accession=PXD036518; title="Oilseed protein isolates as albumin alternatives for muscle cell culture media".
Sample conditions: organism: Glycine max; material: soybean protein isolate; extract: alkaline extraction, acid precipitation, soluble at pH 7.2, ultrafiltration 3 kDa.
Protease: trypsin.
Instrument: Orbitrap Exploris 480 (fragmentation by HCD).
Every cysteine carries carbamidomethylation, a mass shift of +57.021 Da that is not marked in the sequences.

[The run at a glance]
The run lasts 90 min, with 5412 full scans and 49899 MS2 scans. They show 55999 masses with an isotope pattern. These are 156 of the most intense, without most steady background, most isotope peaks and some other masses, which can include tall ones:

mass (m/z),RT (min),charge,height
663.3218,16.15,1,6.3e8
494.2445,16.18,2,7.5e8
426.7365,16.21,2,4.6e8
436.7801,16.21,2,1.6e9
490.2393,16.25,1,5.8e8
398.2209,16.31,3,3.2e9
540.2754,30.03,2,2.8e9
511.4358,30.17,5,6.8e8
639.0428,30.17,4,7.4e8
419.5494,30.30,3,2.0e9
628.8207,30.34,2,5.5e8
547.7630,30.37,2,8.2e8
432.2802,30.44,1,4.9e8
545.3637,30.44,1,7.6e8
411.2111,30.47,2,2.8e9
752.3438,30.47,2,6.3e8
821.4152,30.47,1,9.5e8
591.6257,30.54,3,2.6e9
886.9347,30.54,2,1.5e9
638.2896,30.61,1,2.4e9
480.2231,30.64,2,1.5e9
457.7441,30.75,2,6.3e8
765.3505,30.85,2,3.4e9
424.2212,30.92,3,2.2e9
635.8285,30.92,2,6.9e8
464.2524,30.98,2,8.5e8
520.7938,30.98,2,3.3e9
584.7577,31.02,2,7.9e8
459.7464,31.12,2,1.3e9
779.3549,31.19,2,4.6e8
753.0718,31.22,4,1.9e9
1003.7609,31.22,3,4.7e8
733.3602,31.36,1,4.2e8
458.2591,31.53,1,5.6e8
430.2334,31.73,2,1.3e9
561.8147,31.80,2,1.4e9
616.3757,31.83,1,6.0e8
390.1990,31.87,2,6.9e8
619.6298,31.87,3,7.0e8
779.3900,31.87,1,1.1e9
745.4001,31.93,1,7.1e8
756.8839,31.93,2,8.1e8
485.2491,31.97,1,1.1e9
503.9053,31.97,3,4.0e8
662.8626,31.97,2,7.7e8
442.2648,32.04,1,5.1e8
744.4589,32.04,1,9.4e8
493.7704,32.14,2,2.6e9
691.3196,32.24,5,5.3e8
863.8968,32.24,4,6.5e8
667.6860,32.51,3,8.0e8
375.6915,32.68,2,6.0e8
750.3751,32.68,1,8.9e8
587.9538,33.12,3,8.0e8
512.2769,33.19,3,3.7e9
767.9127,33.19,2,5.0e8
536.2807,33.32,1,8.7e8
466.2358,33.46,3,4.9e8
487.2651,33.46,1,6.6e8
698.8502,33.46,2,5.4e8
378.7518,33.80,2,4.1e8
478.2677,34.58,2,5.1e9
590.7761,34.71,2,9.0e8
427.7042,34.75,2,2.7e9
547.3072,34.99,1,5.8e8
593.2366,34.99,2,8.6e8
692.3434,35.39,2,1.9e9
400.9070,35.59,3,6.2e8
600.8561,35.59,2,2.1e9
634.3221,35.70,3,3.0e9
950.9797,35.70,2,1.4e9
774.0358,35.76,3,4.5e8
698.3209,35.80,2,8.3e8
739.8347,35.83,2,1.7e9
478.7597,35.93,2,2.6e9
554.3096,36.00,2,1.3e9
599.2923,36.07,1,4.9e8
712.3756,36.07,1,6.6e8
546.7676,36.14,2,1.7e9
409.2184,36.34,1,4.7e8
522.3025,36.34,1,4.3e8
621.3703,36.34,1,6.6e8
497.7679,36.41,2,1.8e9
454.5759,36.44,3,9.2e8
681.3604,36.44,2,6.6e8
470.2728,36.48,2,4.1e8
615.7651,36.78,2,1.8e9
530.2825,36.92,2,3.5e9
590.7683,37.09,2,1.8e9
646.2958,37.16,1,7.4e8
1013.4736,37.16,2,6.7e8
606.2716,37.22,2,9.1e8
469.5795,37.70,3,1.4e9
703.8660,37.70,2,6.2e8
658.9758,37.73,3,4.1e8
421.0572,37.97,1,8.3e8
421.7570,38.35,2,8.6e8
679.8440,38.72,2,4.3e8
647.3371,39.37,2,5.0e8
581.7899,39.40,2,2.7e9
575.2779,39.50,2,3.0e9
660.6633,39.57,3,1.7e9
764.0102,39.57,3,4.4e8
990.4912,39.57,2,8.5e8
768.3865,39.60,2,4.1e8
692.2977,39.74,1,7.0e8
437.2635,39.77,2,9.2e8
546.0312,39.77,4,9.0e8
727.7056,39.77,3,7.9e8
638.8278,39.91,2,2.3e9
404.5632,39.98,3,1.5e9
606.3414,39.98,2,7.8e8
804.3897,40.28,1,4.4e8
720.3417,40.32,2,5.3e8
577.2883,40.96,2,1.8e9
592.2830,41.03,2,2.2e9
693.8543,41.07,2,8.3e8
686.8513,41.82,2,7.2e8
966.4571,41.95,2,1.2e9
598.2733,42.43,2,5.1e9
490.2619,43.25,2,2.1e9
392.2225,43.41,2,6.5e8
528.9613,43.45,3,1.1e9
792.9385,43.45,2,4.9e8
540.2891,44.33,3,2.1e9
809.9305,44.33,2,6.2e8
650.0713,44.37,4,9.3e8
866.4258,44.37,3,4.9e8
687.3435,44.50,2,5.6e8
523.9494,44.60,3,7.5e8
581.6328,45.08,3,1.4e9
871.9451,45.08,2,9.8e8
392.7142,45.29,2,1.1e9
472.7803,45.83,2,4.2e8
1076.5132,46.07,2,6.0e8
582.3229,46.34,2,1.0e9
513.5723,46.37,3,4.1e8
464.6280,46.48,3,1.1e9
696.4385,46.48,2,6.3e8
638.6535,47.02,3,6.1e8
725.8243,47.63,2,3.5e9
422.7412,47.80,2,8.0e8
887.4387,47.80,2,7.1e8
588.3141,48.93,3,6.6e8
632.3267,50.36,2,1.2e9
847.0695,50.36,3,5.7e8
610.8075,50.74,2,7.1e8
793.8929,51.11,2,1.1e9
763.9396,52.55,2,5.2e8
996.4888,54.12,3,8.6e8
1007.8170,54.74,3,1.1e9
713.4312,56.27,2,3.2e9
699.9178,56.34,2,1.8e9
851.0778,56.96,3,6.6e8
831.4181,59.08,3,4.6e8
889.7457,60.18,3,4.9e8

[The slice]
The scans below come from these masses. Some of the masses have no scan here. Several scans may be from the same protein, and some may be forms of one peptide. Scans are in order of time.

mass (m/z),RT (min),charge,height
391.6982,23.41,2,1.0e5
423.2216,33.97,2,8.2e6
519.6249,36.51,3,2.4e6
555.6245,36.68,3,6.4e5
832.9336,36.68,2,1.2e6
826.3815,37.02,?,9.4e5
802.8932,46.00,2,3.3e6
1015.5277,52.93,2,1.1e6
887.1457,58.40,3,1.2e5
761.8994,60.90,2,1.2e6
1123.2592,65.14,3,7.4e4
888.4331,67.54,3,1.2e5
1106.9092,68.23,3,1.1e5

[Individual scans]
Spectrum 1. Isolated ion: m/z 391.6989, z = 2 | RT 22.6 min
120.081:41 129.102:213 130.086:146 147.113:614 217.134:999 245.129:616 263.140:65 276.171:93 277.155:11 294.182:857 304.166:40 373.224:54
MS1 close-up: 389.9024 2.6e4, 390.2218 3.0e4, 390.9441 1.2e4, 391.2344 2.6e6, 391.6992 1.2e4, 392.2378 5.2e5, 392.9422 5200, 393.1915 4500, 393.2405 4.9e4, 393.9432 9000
Interpreted peaks: none
Candidate: unassigned

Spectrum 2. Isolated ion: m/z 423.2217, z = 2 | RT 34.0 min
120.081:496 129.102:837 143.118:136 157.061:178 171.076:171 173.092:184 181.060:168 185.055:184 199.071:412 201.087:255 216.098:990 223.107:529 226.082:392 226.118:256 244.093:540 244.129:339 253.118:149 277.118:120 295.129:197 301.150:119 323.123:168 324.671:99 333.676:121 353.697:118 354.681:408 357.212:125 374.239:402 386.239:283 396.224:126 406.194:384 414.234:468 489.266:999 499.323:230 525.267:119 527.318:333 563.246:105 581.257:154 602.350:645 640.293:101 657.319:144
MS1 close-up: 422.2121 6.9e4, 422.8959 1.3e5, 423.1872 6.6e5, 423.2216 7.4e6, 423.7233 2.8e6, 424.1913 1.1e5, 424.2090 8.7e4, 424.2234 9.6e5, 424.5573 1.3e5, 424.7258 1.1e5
Interpreted peaks:
  374.239 y3 +NLK
  489.266 y4 +D
  602.350 y5 +I
  244.093 b2 +NE
  129.102 y1-H2O
  357.212 y3-NH3
  226.082 b2-H2O
  216.098 a2
Candidate: NEIDNLK [tentative, 55%]; alternatively something else [tentative, 45%]
Source protein: Uncharacterized protein (HID58_022786, A0ABQ8D095, Brassica napus), if the peptide is right

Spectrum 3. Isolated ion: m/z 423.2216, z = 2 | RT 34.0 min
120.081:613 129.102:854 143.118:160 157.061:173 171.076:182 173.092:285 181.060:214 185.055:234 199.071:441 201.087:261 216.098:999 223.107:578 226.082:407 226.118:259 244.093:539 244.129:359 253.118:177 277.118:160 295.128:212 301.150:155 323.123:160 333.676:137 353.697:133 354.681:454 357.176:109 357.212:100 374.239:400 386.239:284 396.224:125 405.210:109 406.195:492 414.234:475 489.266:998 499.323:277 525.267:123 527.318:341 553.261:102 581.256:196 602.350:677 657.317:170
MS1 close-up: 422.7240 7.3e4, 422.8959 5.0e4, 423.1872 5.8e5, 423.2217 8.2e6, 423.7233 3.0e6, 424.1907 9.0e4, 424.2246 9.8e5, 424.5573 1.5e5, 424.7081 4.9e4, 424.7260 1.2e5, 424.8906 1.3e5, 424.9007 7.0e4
Interpreted peaks:
  374.239 y3 +NLK
  489.266 y4 +D
  602.350 y5 +I
  244.093 b2 +NE
  357.176 b3 +I
  129.102 y1-H2O
  357.212 y3-NH3
  226.082 b2-H2O
  216.098 a2
Candidate: NEIDNLK [speculative, 35%]; alternatively something else [fair, 65%]
Source protein: Uncharacterized protein (HID58_022786, A0ABQ8D095, Brassica napus), if the peptide is right

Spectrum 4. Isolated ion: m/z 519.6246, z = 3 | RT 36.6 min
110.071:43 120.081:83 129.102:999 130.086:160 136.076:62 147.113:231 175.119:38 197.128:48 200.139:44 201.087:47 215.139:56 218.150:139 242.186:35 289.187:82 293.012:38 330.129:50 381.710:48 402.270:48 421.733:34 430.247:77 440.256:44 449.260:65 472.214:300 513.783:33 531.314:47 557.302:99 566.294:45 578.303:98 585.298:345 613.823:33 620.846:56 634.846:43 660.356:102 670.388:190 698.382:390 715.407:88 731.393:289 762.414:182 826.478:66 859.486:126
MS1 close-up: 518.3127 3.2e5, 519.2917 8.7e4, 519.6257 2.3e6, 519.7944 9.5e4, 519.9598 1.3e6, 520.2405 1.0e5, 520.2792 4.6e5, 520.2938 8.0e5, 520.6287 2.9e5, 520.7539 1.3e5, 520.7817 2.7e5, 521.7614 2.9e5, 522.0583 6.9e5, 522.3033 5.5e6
Interpreted peaks:
  147.113 y1 +K
  218.150 y2 +A
  289.187 y3 +A
  402.270 y4 +I
  531.314 y5 +E
  660.356 y6 +E
  731.393 y7 +A
  859.486 y8 +K
  430.247 y8++
  472.214 b4
  585.298 b5 +I
  698.382 b6 +L
  826.478 b7 +K
  449.260 b8++ +A
  513.783 b9++ +E
  578.303 b10++ +E
  634.846 b11++ +I
  129.102 y1-H2O
  130.086 y1-NH3
  200.139 y2-H2O
  421.733 y8-NH3++
  440.256 b8-H2O++
  557.302 a5
  670.388 a6
  201.087 int(AE)
  242.186 int(LK)
  330.129 int(AEE)
Candidate: RGEEILKAEEIAAK [firm, 99%]
Source protein: Remorin C-terminal domain-containing protein (LOC100802984, I1KID4)

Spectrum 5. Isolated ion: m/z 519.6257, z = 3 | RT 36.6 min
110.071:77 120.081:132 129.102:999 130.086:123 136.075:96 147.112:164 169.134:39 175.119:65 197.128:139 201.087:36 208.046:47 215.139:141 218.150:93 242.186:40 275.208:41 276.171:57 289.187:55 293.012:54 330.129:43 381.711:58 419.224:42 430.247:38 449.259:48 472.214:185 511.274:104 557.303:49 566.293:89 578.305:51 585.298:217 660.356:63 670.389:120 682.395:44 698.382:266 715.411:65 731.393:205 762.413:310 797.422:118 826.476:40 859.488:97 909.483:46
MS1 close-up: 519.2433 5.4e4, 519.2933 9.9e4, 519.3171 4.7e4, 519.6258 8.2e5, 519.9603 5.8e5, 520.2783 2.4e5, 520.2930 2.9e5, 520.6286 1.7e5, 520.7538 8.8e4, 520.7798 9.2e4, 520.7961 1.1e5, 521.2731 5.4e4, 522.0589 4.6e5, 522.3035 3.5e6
Same precursor as scan 4 and at about the same time. Shared peaks include scan 4's b10++, y1, y2, y3, y6, y7, y8 and y8++.
Interpreted peaks:
  147.112 y1 +K
  218.150 y2 +A
  289.187 y3 +A
  660.356 y6 +EEI
  731.393 y7 +A
  859.488 y8 +K
  430.247 y8++
  472.214 b4
  585.298 b5 +I
  698.382 b6 +L
  826.476 b7 +K
  449.259 b8++ +A
  578.305 b10++ +EE
  129.102 y1-H2O
  130.086 y1-NH3
  557.303 a5
  670.389 a6
  330.129 int(AEE)
Candidate: RGEEILKAEEIAAK [firm, 99%]
Source protein: Remorin C-terminal domain-containing protein (LOC100802984, I1KID4)

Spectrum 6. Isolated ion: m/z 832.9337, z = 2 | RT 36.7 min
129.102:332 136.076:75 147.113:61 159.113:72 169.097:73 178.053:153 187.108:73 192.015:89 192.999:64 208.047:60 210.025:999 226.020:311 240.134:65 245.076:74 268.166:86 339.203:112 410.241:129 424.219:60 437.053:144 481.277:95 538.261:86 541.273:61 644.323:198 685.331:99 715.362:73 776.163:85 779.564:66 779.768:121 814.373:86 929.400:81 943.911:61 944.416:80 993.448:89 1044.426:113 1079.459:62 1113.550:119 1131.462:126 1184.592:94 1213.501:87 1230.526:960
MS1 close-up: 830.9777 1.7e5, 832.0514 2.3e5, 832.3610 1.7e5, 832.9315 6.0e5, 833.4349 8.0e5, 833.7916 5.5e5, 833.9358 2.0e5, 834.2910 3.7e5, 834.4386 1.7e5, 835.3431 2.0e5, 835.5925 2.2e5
Interpreted peaks:
  147.113 y1 +K
  644.323 y6
  715.362 y7 +A
  1113.550 y13
  1184.592 y14 +A
  169.097 b2 +AP
  268.166 b3 +V
  339.203 b4 +A
  410.241 b5 +A
  481.277 b6 +A
  129.102 y1-H2O
Candidate: APVAAAAGGAAAAAPAAEEK [good, 90%]
Source protein: Uncharacterized protein (GLYMA_03G260900, I1JS37)

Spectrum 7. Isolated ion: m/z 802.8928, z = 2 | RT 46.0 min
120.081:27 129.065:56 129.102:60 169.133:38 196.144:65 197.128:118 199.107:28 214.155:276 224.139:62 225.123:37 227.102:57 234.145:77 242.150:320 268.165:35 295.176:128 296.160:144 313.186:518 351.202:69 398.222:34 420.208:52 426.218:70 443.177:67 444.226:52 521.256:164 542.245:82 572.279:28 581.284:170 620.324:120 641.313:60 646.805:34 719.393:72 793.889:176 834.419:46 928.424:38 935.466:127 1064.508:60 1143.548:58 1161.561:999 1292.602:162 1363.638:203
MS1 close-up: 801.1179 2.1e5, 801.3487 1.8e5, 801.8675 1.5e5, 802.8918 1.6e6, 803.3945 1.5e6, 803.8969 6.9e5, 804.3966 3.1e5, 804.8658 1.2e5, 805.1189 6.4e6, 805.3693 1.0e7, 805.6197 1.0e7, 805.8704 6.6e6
Interpreted peaks:
  234.145 y2 +SK
  420.208 y4 +GE
  521.256 y5 +T
  620.324 y6 +V
  719.393 y7 +V
  834.419 y8 +D
  935.466 y9 +T
  1064.508 y10 +E
  1161.561 y11 +P
  581.284 y11++
  1292.602 y12 +M
  646.805 y12++
  1363.638 y13 +A
  242.150 b2 +QL
  313.186 b3 +A
  444.226 b4 +M
  129.102 y1-H2O
  1143.548 y11-H2O
  572.279 y11-H2O++
  224.139 b2-H2O
  225.123 b2-NH3
  295.176 b3-H2O
  296.160 b3-NH3
  426.218 b4-H2O
  214.155 a2
  793.889 parent-H2O++
  199.107 int(PE-CO)
  227.102 int(PE)
  443.177 int(PETD)
  542.245 int(PETDV)
  641.313 int(PETDVV)
Candidate: QLAMPETDVVTGESK [firm, 99%]
Source protein: Acyl carrier protein (C6TGL5)

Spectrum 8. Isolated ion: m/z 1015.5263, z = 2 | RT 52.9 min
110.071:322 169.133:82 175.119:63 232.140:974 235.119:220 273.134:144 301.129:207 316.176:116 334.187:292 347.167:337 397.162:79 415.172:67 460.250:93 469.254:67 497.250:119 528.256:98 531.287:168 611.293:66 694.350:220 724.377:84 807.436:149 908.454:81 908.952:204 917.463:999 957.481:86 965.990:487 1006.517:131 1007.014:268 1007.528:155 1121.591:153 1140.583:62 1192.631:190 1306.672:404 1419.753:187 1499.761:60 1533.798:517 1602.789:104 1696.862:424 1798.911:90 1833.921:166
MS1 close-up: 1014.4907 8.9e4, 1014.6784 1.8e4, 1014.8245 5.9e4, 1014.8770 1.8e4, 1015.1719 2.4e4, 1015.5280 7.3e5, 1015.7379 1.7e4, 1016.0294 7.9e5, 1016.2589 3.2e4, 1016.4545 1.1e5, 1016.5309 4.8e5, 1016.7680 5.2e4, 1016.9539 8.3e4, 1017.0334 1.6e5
Interpreted peaks: none
Candidate: none found

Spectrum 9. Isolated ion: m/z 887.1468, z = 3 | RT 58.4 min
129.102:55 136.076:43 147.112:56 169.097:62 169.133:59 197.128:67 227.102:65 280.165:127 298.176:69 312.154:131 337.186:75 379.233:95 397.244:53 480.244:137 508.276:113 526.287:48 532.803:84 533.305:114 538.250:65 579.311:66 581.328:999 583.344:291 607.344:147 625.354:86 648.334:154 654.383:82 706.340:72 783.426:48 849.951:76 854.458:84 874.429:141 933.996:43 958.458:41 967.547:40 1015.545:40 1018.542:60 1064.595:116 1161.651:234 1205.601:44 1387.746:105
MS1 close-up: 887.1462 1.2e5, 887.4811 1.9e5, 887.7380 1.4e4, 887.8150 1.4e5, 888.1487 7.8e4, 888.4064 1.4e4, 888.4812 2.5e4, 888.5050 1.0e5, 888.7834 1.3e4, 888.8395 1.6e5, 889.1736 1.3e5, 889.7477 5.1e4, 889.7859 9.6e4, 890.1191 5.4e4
Interpreted peaks:
  147.112 y1 +K
  583.344 y5
  654.383 y6 +A
  783.426 y7 +E
  854.458 y8 +A
  967.547 y9 +L
  1064.595 y10 +P
  532.803 y10++
  1161.651 y11 +P
  581.328 y11++
  1387.746 y13 +PE
  849.951 y16++ +PVD
  933.996 y18++ +PA
  526.287 b5
  625.354 b6 +V
  129.102 y1-H2O
  508.276 b5-H2O
  607.344 b6-H2O
  298.176 a3
  169.097 int(PA)
  169.133 int(PV-CO)
  197.128 int(PV)
  227.102 int(EP)
  312.154 int(PVD)
  337.186 int(PAPA)
  379.233 int(PPLA)
  397.244 int(PVTV)
  480.244 int(PAPVD)
  533.305 int(PAPAPV)
  538.250 int(PVDPE)
  579.311 int(PPLAEA)
Candidate: VEPVTVPAPAPVDPEPPLAEAPPLEK [firm, 99%]
Source protein: Remorin C-terminal domain-containing protein (LOC100802984, I1KID4)

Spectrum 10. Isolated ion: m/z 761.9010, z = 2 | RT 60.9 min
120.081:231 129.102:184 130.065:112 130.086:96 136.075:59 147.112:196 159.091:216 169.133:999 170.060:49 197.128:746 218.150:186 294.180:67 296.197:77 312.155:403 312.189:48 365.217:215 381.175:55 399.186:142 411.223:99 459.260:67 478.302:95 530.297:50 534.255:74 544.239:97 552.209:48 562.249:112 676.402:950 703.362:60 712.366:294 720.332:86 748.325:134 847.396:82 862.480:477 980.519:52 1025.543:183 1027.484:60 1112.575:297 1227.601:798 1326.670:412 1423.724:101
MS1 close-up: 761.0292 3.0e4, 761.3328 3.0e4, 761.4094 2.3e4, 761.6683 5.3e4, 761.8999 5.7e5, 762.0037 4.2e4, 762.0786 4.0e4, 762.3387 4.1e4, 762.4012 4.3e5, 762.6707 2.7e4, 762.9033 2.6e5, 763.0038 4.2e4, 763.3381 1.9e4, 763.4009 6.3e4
Interpreted peaks:
  147.112 y1 +K
  218.150 y2 +A
  365.217 y3 +F
  478.302 y4 +L
  676.402 y6 +PT
  862.480 y7 +W
  1025.543 y8 +Y
  1112.575 y9 +S
  1227.601 y10 +D
  1326.670 y11 +V
  1423.724 y12 +P
  712.366 y12++
  197.128 b2 +VP
  296.197 b3 +V
  411.223 b4 +D
  847.396 b7 +SYW
  129.102 y1-H2O
  130.086 y1-NH3
  703.362 y12-H2O++
  1027.484 b9-H2O
  169.133 a2
  294.180 int(PTL-H2O)
  312.155 int(PVD)
  312.189 int(PTL)
  399.186 int(PVDS)
  459.260 int(PTLF)
  530.297 int(PTLFA)
  552.209 int(DSYW)
  562.249 int(PVDSY)
  748.325 int(PVDSYW)
  120.081 imm. F
  136.075 imm. Y
  159.091 imm. W
Candidate: VPVDSYWPTLFAK [firm, 99%]
Source protein: Uncharacterized protein (GLYMA_03G260900, I1JS37)

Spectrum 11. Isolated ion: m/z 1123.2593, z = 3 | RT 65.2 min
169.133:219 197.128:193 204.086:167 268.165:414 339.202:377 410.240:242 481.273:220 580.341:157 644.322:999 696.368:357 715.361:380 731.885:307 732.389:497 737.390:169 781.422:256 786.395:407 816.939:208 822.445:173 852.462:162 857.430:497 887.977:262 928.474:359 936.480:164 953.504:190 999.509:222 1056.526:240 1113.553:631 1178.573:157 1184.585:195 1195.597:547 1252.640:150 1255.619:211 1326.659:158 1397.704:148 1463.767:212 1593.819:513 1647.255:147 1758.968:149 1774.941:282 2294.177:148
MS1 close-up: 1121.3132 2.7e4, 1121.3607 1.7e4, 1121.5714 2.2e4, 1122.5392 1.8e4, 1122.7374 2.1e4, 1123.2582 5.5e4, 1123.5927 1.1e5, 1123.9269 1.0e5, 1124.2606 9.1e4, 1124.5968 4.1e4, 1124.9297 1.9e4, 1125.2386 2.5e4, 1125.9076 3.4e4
Relative to scan 6, the neutral mass is about 1702.90 Da heavier. Recurring here: that scan's y6, y7, y13 and y14.
Interpreted peaks:
  644.322 y6
  715.361 y7 +A
  786.395 y8 +A
  857.430 y9 +A
  928.474 y10 +A
  999.509 y11 +A
  1056.526 y12 +G
  1113.553 y13 +G
  1184.585 y14 +A
  1255.619 y15 +A
  1326.659 y16 +A
  1397.704 y17 +A
  1593.819 y19 +PV
  953.504 b10
  1195.597 b14
  1774.941 b21
  936.480 b10-NH3
  1178.573 b14-NH3
  169.133 int(PV-CO)
  197.128 int(PV)
  268.165 int(APV)
  339.202 int(APVA)
  410.240 int(PVAAA)
  481.273 int(PVAAAA)
Candidate: NLGDLIANAAGGGAPVAVAAAPVAAAAGGAAAAAPAAEEK [good, 90%]
Source protein: Uncharacterized protein (GLYMA_03G260900, I1JS37)

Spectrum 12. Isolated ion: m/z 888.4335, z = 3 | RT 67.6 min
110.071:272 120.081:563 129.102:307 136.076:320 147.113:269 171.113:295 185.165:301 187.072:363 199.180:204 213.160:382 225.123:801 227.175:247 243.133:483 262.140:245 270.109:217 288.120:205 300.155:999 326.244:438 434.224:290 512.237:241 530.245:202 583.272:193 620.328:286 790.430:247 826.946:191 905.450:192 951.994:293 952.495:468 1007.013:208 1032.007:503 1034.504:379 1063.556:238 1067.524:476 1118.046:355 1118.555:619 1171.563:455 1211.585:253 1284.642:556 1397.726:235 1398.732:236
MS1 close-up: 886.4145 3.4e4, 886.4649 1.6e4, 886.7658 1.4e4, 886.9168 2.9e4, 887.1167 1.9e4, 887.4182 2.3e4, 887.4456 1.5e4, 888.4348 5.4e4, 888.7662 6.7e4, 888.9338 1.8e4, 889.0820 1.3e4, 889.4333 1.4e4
Interpreted peaks:
  147.113 y1 +K
  262.140 y2 +D
  434.224 y4 +TA
  620.328 y6 +SV
  790.430 y8 +GI
  905.450 y9 +D
  1034.504 y10 +E
  1171.563 y11 +H
  1284.642 y12 +L
  1397.726 y13 +I
  826.946 y16++ +AAL
  951.994 y18++ +SY
  1032.007 y19++ +C
  1067.524 y20++ +A
  1118.046 y21++ +T
  243.133 b2 +(ac)-SL
  300.155 b3 +G
  530.245 b5 +ET
  129.102 y1-H2O
  225.123 b2-H2O
  512.237 b5-H2O
  583.272 b6-H2O
  171.113 int(LG)
  187.072 int(GE)
  199.180 int(LI-CO)
  227.175 int(LI)
  270.109 int(GET-H2O)
  288.120 int(GET)
  110.071 imm. H
  136.076 imm. Y
  952.495 y18++ isotope
  1118.555 y21++ isotope
  1398.732 y13 isotope
Candidate: (ac)-SLGETACSYAALILHEDGISVTADK [firm, 99%]
Source protein: Uncharacterized protein (GLYMA_03G260900, I1JS37)

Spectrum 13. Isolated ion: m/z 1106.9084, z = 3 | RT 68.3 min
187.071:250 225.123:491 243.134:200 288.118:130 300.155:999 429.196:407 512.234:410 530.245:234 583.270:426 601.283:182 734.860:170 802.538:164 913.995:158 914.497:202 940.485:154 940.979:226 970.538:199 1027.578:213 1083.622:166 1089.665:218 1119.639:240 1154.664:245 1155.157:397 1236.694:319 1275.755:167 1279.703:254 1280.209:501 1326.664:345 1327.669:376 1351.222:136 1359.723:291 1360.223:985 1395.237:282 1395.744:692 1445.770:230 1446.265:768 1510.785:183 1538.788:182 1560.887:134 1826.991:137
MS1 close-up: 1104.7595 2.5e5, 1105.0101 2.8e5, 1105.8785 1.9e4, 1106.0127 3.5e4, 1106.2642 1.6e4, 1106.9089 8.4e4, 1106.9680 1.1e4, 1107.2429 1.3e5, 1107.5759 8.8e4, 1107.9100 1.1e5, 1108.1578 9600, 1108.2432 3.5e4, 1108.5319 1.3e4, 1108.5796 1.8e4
Against scan 12, this peptide measures about 655.42 Da heavier. Recurring here: that scan's b2, b3 and b5. Shifted by that mass: that scan's y1 to 802.538 (y7 here), y4 to 1089.665 (y10 here), y6 to 1275.755 (y12 here), y9 to 1560.887 (y15 here), y11 to 1826.991 (y17 here).
Interpreted peaks:
  802.538 y7
  1089.665 y10 +TAD
  1275.755 y12 +SV
  1560.887 y15 +DGI
  1826.991 y17 +HE
  913.995 y17++
  970.538 y18++ +L
  1083.622 y20++ +LI
  1154.664 y22++ +AA
  1279.703 y24++ +SY
  1359.723 y25++ +C
  1395.237 y26++ +A
  1445.770 y27++ +T
  1538.788 y29++ +GE
  243.134 b2 +(ac)-SL
  300.155 b3 +G
  429.196 b4 +E
  530.245 b5 +T
  601.283 b6 +A
  1351.222 y25-NH3++
  225.123 b2-H2O
  512.234 b5-H2O
  583.270 b6-H2O
  187.071 int(GE)
  288.118 int(GET)
  914.497 y17++ isotope
  1155.157 y22++ isotope
  1280.209 y24++ isotope
  1395.744 y26++ isotope
  1446.265 y27++ isotope
Candidate: (ac)-SLGETACSYAALILHEDGISVTADKISTLLK [good, 90%]
Source protein: Uncharacterized protein (GLYMA_03G260900, I1JS37)

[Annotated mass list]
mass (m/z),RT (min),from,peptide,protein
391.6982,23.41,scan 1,not assigned,-
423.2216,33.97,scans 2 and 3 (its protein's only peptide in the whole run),NEIDNLK (uncertain),"Uncharacterized protein (A0ABQ8D095), if the peptide is right (rests on one peptide)"
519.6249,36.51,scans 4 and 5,RGEEILKAEEIAAK,Remorin C-terminal domain-containing protein (I1KID4)
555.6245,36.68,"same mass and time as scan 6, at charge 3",APVAAAAGGAAAAAPAAEEK,Uncharacterized protein (I1JS37)
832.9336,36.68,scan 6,APVAAAAGGAAAAAPAAEEK,Uncharacterized protein (I1JS37)
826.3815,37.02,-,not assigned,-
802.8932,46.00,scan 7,QLAMPETDVVTGESK,Acyl carrier protein (C6TGL5)
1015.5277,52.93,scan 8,not assigned,-
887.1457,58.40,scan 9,VEPVTVPAPAPVDPEPPLAEAPPLEK,Remorin C-terminal domain-containing protein (I1KID4)
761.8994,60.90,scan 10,VPVDSYWPTLFAK,Uncharacterized protein (I1JS37)
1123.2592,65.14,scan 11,NLGDLIANAAGGGAPVAVAAAPVAAAAGGAAAAAPAAEEK,Uncharacterized protein (I1JS37)
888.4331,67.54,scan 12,(ac)-SLGETACSYAALILHEDGISVTADK,Uncharacterized protein (I1JS37)
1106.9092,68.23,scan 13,(ac)-SLGETACSYAALILHEDGISVTADKISTLLK,Uncharacterized protein (I1JS37)

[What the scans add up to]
- Scans 4, 5 and 9: 2 peptides of Remorin C-terminal domain-containing protein (LOC100802984, I1KID4). These scans cover residues 8-33 and 170-183 of its 198 residues.
- Scans 6, 10, 11, 12 and 13: 5 peptides of Uncharacterized protein (GLYMA_03G260900, I1JS37). These scans cover residues 2-32, 36-48 and 54-93 of its 164 residues.